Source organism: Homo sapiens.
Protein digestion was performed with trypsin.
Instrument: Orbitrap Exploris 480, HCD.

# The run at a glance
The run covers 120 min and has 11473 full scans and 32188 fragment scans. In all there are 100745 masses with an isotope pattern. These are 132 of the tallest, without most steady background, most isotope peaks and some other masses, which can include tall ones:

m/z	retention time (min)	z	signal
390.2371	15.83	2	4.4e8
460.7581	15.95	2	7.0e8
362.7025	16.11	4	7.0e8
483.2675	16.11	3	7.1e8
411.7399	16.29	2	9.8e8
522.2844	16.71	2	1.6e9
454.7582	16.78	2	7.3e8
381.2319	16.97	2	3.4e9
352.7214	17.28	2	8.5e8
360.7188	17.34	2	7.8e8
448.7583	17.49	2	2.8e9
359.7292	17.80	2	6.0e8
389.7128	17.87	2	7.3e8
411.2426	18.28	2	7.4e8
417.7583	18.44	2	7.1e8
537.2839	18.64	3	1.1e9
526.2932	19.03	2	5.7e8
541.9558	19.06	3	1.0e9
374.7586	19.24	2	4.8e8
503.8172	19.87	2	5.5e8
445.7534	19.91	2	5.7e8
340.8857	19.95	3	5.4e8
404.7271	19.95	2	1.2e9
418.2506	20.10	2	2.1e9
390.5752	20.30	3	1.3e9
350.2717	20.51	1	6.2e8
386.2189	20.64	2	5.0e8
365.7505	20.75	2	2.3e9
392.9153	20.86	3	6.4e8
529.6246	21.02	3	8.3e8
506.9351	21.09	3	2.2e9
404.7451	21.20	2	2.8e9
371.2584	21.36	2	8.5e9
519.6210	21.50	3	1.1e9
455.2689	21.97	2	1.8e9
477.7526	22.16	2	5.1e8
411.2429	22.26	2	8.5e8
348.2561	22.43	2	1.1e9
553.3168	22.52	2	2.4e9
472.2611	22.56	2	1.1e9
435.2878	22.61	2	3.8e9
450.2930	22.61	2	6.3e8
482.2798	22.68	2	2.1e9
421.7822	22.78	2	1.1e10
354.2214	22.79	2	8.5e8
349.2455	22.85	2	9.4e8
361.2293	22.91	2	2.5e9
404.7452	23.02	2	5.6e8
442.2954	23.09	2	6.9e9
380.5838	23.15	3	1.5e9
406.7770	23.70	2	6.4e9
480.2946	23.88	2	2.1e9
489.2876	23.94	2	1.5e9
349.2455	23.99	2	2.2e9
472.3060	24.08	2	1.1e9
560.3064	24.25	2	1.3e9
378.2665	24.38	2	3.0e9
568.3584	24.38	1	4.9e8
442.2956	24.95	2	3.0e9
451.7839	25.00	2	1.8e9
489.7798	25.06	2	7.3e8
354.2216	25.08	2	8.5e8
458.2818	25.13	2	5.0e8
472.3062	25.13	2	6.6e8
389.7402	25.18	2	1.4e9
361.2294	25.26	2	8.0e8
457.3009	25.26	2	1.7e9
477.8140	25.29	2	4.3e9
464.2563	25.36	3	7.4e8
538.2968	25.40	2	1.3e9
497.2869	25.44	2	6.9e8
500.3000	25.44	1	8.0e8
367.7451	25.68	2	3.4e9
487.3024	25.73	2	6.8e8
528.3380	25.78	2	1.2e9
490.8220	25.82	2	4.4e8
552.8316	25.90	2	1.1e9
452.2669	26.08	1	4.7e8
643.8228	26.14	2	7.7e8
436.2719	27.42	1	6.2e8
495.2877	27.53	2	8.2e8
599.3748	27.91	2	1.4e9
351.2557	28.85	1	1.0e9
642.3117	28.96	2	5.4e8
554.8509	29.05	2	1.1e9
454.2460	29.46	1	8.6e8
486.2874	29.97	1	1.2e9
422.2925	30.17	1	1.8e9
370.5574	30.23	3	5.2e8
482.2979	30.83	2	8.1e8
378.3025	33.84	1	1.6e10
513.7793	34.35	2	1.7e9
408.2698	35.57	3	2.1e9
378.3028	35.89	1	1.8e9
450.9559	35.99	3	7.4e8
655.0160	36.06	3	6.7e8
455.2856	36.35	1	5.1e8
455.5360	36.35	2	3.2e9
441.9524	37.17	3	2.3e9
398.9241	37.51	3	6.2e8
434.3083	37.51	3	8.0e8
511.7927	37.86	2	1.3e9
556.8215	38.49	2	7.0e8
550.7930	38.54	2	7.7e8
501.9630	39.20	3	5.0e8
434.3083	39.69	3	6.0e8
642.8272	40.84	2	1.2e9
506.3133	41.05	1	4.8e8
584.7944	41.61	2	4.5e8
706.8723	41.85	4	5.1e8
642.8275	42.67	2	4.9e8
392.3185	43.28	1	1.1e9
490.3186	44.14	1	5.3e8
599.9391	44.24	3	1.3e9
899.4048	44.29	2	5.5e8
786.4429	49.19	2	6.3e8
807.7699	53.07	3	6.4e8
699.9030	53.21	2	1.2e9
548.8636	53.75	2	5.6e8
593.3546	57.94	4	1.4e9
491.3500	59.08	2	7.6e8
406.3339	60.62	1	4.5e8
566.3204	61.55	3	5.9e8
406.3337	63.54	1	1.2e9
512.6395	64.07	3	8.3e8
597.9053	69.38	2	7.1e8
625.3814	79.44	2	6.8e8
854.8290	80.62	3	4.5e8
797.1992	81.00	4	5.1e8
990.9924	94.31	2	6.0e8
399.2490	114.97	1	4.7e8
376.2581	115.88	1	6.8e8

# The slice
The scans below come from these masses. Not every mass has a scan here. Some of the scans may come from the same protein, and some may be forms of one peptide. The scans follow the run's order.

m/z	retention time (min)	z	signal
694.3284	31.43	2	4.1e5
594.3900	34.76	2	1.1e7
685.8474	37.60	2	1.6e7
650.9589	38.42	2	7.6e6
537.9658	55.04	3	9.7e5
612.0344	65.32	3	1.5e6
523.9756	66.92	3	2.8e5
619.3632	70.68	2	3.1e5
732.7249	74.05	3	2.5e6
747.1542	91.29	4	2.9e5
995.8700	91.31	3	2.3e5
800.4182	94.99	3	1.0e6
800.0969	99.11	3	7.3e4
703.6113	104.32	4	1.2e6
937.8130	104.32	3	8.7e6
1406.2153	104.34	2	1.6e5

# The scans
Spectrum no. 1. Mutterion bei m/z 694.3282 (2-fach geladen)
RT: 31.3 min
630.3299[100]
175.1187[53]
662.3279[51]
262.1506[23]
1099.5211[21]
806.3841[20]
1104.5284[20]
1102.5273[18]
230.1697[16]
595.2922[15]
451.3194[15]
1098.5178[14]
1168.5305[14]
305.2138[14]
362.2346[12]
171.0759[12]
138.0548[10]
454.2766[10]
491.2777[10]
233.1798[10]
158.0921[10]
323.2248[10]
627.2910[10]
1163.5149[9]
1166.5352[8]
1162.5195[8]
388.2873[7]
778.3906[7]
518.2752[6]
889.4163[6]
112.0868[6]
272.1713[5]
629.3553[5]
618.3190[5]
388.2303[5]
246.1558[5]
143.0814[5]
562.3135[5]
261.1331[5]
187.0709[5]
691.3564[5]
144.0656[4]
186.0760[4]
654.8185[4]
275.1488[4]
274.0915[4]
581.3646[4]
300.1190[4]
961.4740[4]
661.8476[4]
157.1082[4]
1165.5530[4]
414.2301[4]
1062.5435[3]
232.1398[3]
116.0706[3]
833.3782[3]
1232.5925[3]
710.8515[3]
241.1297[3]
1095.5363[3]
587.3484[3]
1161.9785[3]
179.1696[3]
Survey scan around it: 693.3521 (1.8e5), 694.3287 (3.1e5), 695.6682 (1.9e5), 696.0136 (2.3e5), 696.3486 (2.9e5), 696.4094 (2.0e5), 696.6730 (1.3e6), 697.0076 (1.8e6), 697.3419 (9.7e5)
Match: [+304.2071]-GEAEDM[+15.9949]LM[+15.9949]R, 99%
Fragment ions:
mz,ion
175.12,y1
662.33,prec-CH4SO 2+
806.38,b5
305.21,intact tag
362.23,b1
491.28,b2
158.09,y1-NH3
778.39,a5
518.28,y4-CH4SO
889.42,b6-CH4SO
112.09,Imm-R-NH3
562.31,b3
691.36,b4
157.11,y1-H2O
833.38,y7-CH4SO

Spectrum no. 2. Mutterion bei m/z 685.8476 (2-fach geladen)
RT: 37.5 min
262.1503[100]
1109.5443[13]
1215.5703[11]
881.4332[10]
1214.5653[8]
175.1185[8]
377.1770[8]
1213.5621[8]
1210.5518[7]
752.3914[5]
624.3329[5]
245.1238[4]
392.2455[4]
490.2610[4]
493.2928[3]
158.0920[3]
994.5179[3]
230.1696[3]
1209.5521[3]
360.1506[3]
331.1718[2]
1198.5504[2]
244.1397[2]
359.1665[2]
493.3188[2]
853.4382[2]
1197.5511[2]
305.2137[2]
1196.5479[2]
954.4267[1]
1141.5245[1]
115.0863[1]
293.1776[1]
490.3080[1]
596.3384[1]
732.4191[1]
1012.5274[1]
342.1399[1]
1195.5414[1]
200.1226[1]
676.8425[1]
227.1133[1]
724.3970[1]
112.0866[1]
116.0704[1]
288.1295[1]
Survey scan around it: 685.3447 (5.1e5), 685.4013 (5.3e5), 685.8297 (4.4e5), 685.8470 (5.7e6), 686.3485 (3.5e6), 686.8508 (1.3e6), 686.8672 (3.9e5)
Match: [+304.2071]-STMQELN[+0.9840]SR, 99%
Fragment ions:
mz,ion
262.15,y2
1109.54,b7
881.43,b5
175.12,y1
377.18,y3
752.39,b4
624.33,b3
245.12,y2-NH3
392.25,b1
490.26,y4
493.29,b2
158.09,y1-NH3
994.52,b6
360.15,y3-NH3
244.14,y2-H2O
359.17,y3-H2O
853.44,a5
305.21,intact tag
596.34,a3
676.84,prec-H2O 2+
724.40,a4
112.09,Imm-R-NH3

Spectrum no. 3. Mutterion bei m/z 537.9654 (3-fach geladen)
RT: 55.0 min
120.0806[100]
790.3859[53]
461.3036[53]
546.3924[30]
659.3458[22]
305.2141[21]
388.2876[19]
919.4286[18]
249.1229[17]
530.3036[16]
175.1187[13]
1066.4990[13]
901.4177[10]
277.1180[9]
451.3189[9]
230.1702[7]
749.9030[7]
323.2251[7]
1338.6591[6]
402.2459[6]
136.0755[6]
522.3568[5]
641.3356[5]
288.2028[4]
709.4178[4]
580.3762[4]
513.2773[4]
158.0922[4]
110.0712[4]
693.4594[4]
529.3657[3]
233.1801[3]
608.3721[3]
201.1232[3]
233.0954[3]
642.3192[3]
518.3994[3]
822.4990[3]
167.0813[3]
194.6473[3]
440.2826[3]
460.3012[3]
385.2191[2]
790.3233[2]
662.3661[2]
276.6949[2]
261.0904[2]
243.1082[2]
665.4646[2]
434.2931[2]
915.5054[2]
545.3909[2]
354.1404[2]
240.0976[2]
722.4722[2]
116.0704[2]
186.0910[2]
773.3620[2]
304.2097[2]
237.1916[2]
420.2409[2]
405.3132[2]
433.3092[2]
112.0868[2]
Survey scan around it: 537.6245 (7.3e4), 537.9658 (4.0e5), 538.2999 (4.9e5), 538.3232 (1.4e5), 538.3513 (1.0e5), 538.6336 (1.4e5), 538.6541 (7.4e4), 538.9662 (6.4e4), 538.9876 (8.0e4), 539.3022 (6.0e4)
Match: IK[+304.2071]FEMEQNLR, 99%
Fragment ions:
mz,ion
120.08,Imm-F
790.39,y6
546.39,b2
659.35,y5
305.21,intact tag
919.43,y7
249.12,internal FE-CO
530.30,y4
175.12,y1
1066.50,y8
901.42,y7-H2O
277.12,internal FE
749.90,y9 2+
402.25,y3
641.34,y5-H2O
288.20,y2
709.42,internal K[+304.2071]FE
580.38,internal K[+304.2071]F
513.28,y4-NH3
158.09,y1-NH3
693.46,b3
529.37,b2-NH3
233.10,internal EM-CO
642.32,y5-NH3
518.40,a2
822.50,b4
385.22,y3-NH3
261.09,internal EM
243.11,internal QN
665.46,a3
773.36,y6-NH3
112.09,Imm-R-NH3

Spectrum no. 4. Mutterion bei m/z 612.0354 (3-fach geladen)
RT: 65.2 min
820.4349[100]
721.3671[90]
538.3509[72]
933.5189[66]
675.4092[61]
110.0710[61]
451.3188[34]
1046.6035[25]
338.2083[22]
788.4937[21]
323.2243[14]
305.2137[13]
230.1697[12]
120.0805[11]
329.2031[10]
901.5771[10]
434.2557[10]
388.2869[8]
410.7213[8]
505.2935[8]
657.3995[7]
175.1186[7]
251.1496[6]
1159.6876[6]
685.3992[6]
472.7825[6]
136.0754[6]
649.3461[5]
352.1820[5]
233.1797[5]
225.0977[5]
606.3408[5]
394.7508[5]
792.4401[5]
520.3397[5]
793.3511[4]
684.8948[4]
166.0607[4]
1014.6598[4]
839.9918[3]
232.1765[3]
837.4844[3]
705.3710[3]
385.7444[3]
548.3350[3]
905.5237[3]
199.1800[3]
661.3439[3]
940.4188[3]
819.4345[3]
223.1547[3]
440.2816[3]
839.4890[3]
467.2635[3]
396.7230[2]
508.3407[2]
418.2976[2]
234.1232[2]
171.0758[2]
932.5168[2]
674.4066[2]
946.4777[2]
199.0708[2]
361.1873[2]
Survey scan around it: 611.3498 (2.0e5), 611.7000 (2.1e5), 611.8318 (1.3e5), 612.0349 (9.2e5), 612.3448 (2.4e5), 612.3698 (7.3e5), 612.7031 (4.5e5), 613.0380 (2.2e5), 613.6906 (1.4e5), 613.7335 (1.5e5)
Match: [+304.2071]-EATDVIIIHSK[+304.2071], 99%
Fragment ions:
mz,ion
820.43,b5
721.37,b4
538.35,y2
933.52,b6
675.41,y3
110.07,Imm-H
451.32,y1
1046.60,b7
338.21,y3 2+
788.49,y4
305.21,intact tag
329.20,y3-H2O 2+
901.58,y5
434.26,b1
505.29,b2
657.40,y3-H2O
251.15,internal IH
1159.69,b8
225.10,internal HS
606.34,b3
394.75,y4 2+
792.44,a5
520.34,y2-H2O
1014.66,y6
385.74,y4-H2O 2+
905.52,a6
223.15,internal IH-CO

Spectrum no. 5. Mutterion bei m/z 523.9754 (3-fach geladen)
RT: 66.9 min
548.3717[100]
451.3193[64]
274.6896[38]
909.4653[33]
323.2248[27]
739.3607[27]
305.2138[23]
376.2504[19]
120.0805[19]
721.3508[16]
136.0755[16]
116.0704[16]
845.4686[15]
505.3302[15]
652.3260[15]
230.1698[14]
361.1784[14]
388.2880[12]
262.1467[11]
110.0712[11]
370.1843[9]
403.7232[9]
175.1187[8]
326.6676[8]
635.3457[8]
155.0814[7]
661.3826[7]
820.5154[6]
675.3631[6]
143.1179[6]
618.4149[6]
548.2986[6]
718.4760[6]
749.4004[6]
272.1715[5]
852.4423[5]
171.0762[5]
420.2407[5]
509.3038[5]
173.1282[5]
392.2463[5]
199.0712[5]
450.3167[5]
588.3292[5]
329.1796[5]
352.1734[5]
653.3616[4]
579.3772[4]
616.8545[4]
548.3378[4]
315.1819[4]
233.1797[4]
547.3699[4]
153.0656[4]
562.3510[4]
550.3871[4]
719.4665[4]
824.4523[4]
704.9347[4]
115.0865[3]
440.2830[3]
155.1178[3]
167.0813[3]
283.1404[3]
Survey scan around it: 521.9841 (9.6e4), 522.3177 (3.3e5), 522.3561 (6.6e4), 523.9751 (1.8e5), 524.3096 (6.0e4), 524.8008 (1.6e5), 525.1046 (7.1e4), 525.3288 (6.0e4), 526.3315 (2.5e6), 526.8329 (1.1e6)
Match: [+304.2071]-AM[+15.9949]ESIGLPK[+304.2071], 99%
Fragment ions:
mz,ion
548.37,y2
451.32,y1
274.69,y2 2+
909.47,b6
739.36,b4
305.21,intact tag
376.25,b1
721.35,b4-H2O
845.47,b6-CH4SO
652.33,b3
675.36,b4-CH4SO
718.48,y4
852.44,b5
588.33,b3-CH4SO
824.45,a5

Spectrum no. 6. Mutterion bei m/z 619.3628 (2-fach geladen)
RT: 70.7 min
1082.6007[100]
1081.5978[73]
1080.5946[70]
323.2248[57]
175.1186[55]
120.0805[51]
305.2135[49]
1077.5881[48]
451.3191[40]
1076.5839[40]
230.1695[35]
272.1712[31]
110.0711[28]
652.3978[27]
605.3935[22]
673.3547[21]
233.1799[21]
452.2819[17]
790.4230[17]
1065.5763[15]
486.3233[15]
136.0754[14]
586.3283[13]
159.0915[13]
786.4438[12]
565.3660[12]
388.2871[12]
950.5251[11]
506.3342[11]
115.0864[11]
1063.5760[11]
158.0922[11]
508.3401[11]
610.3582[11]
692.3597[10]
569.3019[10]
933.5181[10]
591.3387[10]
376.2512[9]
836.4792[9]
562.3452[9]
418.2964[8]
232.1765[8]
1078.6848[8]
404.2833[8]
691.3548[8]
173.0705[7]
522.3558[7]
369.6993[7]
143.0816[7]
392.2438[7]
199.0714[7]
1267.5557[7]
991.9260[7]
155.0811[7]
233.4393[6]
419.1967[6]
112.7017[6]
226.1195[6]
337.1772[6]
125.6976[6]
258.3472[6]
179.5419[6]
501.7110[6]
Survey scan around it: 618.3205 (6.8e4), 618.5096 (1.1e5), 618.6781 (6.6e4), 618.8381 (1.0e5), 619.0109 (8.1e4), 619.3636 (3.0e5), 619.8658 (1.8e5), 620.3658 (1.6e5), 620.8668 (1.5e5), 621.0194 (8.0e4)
Match: [+304.2071]-FLSPSNLR, 99%
Fragment ions:
mz,ion
175.12,y1
120.08,Imm-F
305.21,intact tag
652.40,b3
673.35,y6
452.28,b1
586.33,y5
786.44,y7
565.37,b2
950.53,b6
158.09,y1-NH3
610.36,prec-H2O 2+
569.30,y5-NH3
836.48,b5

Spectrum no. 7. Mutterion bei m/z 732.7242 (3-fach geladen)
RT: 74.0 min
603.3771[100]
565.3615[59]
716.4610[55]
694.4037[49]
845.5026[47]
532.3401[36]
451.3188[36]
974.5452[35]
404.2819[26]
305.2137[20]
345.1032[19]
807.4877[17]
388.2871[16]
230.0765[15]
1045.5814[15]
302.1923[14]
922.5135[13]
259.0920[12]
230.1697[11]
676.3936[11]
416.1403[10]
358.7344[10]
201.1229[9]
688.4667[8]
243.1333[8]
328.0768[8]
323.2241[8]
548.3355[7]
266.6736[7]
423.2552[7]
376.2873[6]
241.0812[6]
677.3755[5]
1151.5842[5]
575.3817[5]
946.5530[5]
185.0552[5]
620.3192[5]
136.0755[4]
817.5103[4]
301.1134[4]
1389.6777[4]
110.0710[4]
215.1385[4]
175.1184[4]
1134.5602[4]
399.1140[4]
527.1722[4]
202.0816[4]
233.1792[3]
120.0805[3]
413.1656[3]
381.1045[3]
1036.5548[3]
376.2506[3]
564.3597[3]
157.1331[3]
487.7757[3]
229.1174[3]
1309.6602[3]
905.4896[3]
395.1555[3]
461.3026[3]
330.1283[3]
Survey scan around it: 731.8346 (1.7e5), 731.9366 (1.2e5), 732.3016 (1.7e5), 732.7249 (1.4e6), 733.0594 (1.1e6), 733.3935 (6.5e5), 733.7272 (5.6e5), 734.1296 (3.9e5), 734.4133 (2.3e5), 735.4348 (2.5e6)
Match: [+304.2071]-VQALEEAN[+0.9840]NDLENK[+304.2071], 70%; else [+304.2071]-VQALEEANN[+0.9840]DLENK[+304.2071], 30%
The peaks do not settle the modification site.
Fragment ions, taking the likeliest candidate:
mz,ion
603.38,b3
565.36,y2
716.46,b4
694.40,y3
845.50,b5
532.34,b2
451.32,y1
974.55,b6
404.28,b1
305.21,intact tag
345.10,internal N[+0.9840]ND
807.49,y4
230.08,internal N[+0.9840]N
1045.58,b7
922.51,y5
259.09,internal EE
676.39,y3-H2O
416.14,internal AN[+0.9840]ND
201.12,internal DL-CO
688.47,a4
243.13,internal LE
548.34,y2-NH3
376.29,a1
241.08,internal EE-H2O
677.38,y3-NH3
1151.58,y7
575.38,a3
946.55,a6
817.51,a5
301.11,internal AN[+0.9840]N
1389.68,b10
215.14,internal LE-CO
1134.56,y7-NH3
202.08,internal N[+0.9840]N-CO
1036.55,y6
229.12,internal DL
905.49,y5-NH3
330.13,internal EEA

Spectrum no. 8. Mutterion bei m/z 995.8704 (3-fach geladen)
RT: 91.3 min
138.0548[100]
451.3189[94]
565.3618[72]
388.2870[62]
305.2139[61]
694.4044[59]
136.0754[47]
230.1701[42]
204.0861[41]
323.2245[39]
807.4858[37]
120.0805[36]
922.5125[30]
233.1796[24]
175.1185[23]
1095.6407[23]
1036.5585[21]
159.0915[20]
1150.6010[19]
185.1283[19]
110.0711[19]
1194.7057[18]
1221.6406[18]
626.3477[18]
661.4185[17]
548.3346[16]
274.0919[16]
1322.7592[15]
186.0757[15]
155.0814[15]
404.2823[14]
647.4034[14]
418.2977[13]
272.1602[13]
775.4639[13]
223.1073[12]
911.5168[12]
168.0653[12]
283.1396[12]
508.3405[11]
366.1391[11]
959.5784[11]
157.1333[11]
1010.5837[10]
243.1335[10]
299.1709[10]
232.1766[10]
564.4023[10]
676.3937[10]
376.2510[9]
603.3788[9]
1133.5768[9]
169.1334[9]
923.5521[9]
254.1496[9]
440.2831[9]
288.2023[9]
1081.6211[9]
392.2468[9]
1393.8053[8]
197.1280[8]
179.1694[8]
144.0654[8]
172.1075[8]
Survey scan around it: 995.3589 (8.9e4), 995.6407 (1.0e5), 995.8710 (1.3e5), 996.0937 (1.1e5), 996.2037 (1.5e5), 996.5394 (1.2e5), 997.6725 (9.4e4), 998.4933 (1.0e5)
Match: LASYLDK[+304.2071]VQALEEANNDLENK[+304.2071], 99%
Fragment ions:
mz,ion
451.32,y1
565.36,y2
305.21,intact tag
694.40,y3
136.08,Imm-Y
807.49,y4
922.51,y5
1095.64,b7
1036.56,y6
1150.60,y7
185.13,b2
1194.71,b8
1221.64,y8
661.42,internal LDK[+304.2071]
548.33,y2-NH3
1322.76,b9
647.40,internal DK[+304.2071]V
272.16,b3
775.46,internal DK[+304.2071]VQ
157.13,a2
299.17,internal VQA
676.39,y3-H2O
1133.58,y7-NH3
254.15,b3-H2O
1393.81,b10

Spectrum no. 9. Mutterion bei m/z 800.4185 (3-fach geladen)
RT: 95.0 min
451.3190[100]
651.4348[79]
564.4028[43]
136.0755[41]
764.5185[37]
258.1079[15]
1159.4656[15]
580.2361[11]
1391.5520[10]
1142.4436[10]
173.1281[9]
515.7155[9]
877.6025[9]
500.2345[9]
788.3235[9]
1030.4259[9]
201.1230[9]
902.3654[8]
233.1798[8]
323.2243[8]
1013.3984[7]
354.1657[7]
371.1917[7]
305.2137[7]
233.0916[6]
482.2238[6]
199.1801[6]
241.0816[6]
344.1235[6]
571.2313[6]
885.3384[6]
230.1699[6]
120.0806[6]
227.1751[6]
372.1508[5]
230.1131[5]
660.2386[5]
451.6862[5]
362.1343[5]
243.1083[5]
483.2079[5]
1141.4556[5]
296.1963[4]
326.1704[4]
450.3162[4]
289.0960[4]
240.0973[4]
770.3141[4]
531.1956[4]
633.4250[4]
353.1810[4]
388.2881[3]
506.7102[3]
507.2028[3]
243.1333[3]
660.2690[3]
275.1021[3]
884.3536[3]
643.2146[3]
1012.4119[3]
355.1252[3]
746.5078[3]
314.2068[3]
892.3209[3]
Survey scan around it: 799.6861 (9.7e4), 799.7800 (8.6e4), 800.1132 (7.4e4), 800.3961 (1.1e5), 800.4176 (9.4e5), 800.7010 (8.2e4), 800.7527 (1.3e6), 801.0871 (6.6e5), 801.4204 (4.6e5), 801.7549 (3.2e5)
Match: QEIEC[+57.0215]QNQEYSLLLSIK[+304.2071], 99%
Fragment ions:
mz,ion
451.32,y1
651.43,y3
564.40,y2
136.08,Imm-Y
764.52,y4
258.11,b2
1159.47,b9
1391.55,b11-H2O
1142.44,b9-NH3
173.13,internal SL-CO
877.60,y5
500.23,b4
788.32,b6
1030.43,b8
201.12,internal SL
902.37,b7
1013.40,b8-NH3
354.17,b3-NH3
371.19,b3
305.21,intact tag
482.22,b4-H2O
199.18,internal LL-CO
241.08,b2-NH3
885.34,b7-NH3
227.18,internal LL
372.15,internal NQE
230.11,a2
243.11,internal QN
483.21,b4-NH3
1141.46,b9-H2O
296.20,internal SLL-H2O
289.10,internal C[+57.0215]Q
240.10,b2-H2O
770.31,b6-H2O
531.20,internal C[+57.0215]QNQ
633.43,y3-H2O
353.18,b3-H2O
243.13,internal EI
660.27,b5
884.35,b7-H2O
1012.41,b8-H2O
746.51,y4-H2O
314.21,internal SLL

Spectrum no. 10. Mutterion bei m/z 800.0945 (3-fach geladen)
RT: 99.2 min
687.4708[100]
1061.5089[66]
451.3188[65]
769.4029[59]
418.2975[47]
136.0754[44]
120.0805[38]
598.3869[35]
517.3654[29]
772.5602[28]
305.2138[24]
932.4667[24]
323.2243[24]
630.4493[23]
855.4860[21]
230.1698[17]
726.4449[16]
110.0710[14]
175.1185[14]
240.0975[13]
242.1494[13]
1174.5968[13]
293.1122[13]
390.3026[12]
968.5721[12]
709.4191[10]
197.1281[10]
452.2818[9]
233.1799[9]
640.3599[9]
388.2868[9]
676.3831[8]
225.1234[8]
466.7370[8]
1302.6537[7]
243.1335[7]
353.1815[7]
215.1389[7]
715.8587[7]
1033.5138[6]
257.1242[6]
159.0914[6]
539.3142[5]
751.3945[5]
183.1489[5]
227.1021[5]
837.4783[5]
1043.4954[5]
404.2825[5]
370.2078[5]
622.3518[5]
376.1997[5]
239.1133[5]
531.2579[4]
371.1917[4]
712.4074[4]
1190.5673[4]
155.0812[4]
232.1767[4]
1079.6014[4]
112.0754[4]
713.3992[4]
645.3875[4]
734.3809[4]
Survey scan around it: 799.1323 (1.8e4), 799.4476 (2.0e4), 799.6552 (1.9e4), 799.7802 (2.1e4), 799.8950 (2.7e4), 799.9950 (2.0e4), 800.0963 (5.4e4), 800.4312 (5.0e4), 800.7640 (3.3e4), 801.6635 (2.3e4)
Match: [+304.2071]-FSTEYELQQLEQFK[+304.2071], 99%
Fragment ions:
mz,ion
1061.51,b6
451.32,y1
769.40,b4
136.08,Imm-Y
120.08,Imm-F
598.39,y2
305.21,intact tag
932.47,b5
855.49,y4
726.44,y3
242.15,internal LQ
1174.60,b7
293.11,internal EY
968.57,y5
709.42,y3-NH3
452.28,b1
640.36,b3
225.12,internal EL-H2O
1302.65,b8
243.13,internal EL
353.18,internal ELQ-H2O
215.14,internal EL-CO
1033.51,a6
257.12,internal QQ
539.31,b2
751.39,b4-H2O
837.48,y4-H2O
1043.50,b6-H2O
370.21,internal LQQ
622.35,b3-H2O
371.19,internal ELQ
1079.60,y6-NH3

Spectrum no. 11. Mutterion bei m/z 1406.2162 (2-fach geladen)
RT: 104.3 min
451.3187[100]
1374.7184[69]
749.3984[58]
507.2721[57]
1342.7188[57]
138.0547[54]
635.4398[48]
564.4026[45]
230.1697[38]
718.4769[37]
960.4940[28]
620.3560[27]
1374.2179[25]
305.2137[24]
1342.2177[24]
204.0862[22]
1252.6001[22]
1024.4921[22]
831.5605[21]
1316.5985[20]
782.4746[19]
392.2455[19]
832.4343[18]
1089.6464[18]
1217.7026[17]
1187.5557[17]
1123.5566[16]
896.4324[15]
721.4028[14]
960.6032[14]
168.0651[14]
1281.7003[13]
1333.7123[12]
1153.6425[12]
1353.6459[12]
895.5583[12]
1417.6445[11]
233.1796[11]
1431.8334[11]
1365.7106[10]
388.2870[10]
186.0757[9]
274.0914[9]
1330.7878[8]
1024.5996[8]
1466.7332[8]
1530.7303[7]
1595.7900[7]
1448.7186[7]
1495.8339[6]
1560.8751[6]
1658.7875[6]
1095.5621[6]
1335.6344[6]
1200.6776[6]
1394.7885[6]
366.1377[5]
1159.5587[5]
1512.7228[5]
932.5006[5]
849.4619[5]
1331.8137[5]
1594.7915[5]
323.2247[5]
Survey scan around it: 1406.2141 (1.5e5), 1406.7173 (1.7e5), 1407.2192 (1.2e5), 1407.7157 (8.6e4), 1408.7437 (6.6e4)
Match: [+304.2071]-SDLEM[+15.9949]QYETLQEELM[+15.9949]ALK[+304.2071], 99%
Fragment ions:
mz,ion
451.32,y1
1374.72,prec-CH4SO 2+ iso1
749.40,b4
507.27,b2
635.44,y3
564.40,y2
718.48,y4-CH4SO
960.49,b6-CH4SO
620.36,b3
1374.22,prec-CH4SO 2+
305.21,intact tag
1252.60,b8-CH4SO
1024.49,b6
831.56,y5-CH4SO
1316.60,b8
782.47,y4
392.25,b1
832.43,b5-CH4SO
1089.65,y7-CH4SO
1217.70,y8-CH4SO
1187.56,b7
1123.56,b7-CH4SO
896.43,b5
721.40,a4
960.60,y6-CH4SO
1281.70,y8
1153.64,y7
1353.65,b9-CH4SO
895.56,y5
1417.64,b9
1431.83,y10-CH4SO
1330.79,y9-CH4SO
1024.60,y6
1466.73,b10-CH4SO
1530.73,b10
1595.79,b11-CH4SO iso1
1495.83,y10
1560.88,y11-CH4SO
1658.79,b11
1394.79,y9
1159.56,a7
1512.72,b10-H2O
1594.79,b11-CH4SO

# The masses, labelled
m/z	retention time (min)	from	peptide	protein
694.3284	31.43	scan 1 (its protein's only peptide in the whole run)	[+304.2071]-GEAEDM[+15.9949]LM[+15.9949]R	PLCG2 (rests on one peptide)
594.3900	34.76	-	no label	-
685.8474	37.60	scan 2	[+304.2071]-STMQELN[+0.9840]SR	KRT9 (or a close relative), a contaminant
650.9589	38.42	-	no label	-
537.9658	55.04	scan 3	IK[+304.2071]FEMEQNLR	KRT9 (or a close relative), a contaminant
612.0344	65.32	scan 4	[+304.2071]-EATDVIIIHSK[+304.2071]	ANPEP
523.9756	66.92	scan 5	[+304.2071]-AM[+15.9949]ESIGLPK[+304.2071]	IQGAP2
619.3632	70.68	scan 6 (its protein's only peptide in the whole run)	[+304.2071]-FLSPSNLR	STEAP4 (rests on one peptide)
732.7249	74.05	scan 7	[+304.2071]-VQALEEAN[+0.9840]NDLENK[+304.2071] (site uncertain)	KRT9 (or a close relative), a contaminant
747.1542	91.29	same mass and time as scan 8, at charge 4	LASYLDK[+304.2071]VQALEEANNDLENK[+304.2071]	KRT9 (or a close relative), a contaminant
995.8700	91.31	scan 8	LASYLDK[+304.2071]VQALEEANNDLENK[+304.2071]	KRT9 (or a close relative), a contaminant
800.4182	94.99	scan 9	QEIEC[+57.0215]QNQEYSLLLSIK[+304.2071]	KRT9 (or a close relative), a contaminant
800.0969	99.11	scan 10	[+304.2071]-FSTEYELQQLEQFK[+304.2071]	ANPEP
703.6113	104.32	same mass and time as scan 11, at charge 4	[+304.2071]-SDLEM[+15.9949]QYETLQEELM[+15.9949]ALK[+304.2071]	KRT9 (or a close relative), a contaminant
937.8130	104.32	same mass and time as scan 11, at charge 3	[+304.2071]-SDLEM[+15.9949]QYETLQEELM[+15.9949]ALK[+304.2071]	KRT9 (or a close relative), a contaminant
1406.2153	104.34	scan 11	[+304.2071]-SDLEM[+15.9949]QYETLQEELM[+15.9949]ALK[+304.2071]	KRT9 (or a close relative), a contaminant

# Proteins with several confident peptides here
- Scans 2, 3, 7, 8, 9 and 11: 6 peptides of Keratin, type I cytoskeletal 9 (KRT9, P35527), a common contaminant. These scans cover residues 155-184, 241-250, 272-289 and 428-444 of its 623 residues.
- Scans 4 and 10: 2 peptides of Aminopeptidase N (ANPEP, P15144). These scans cover residues 115-125 and 909-922 of its 967 residues.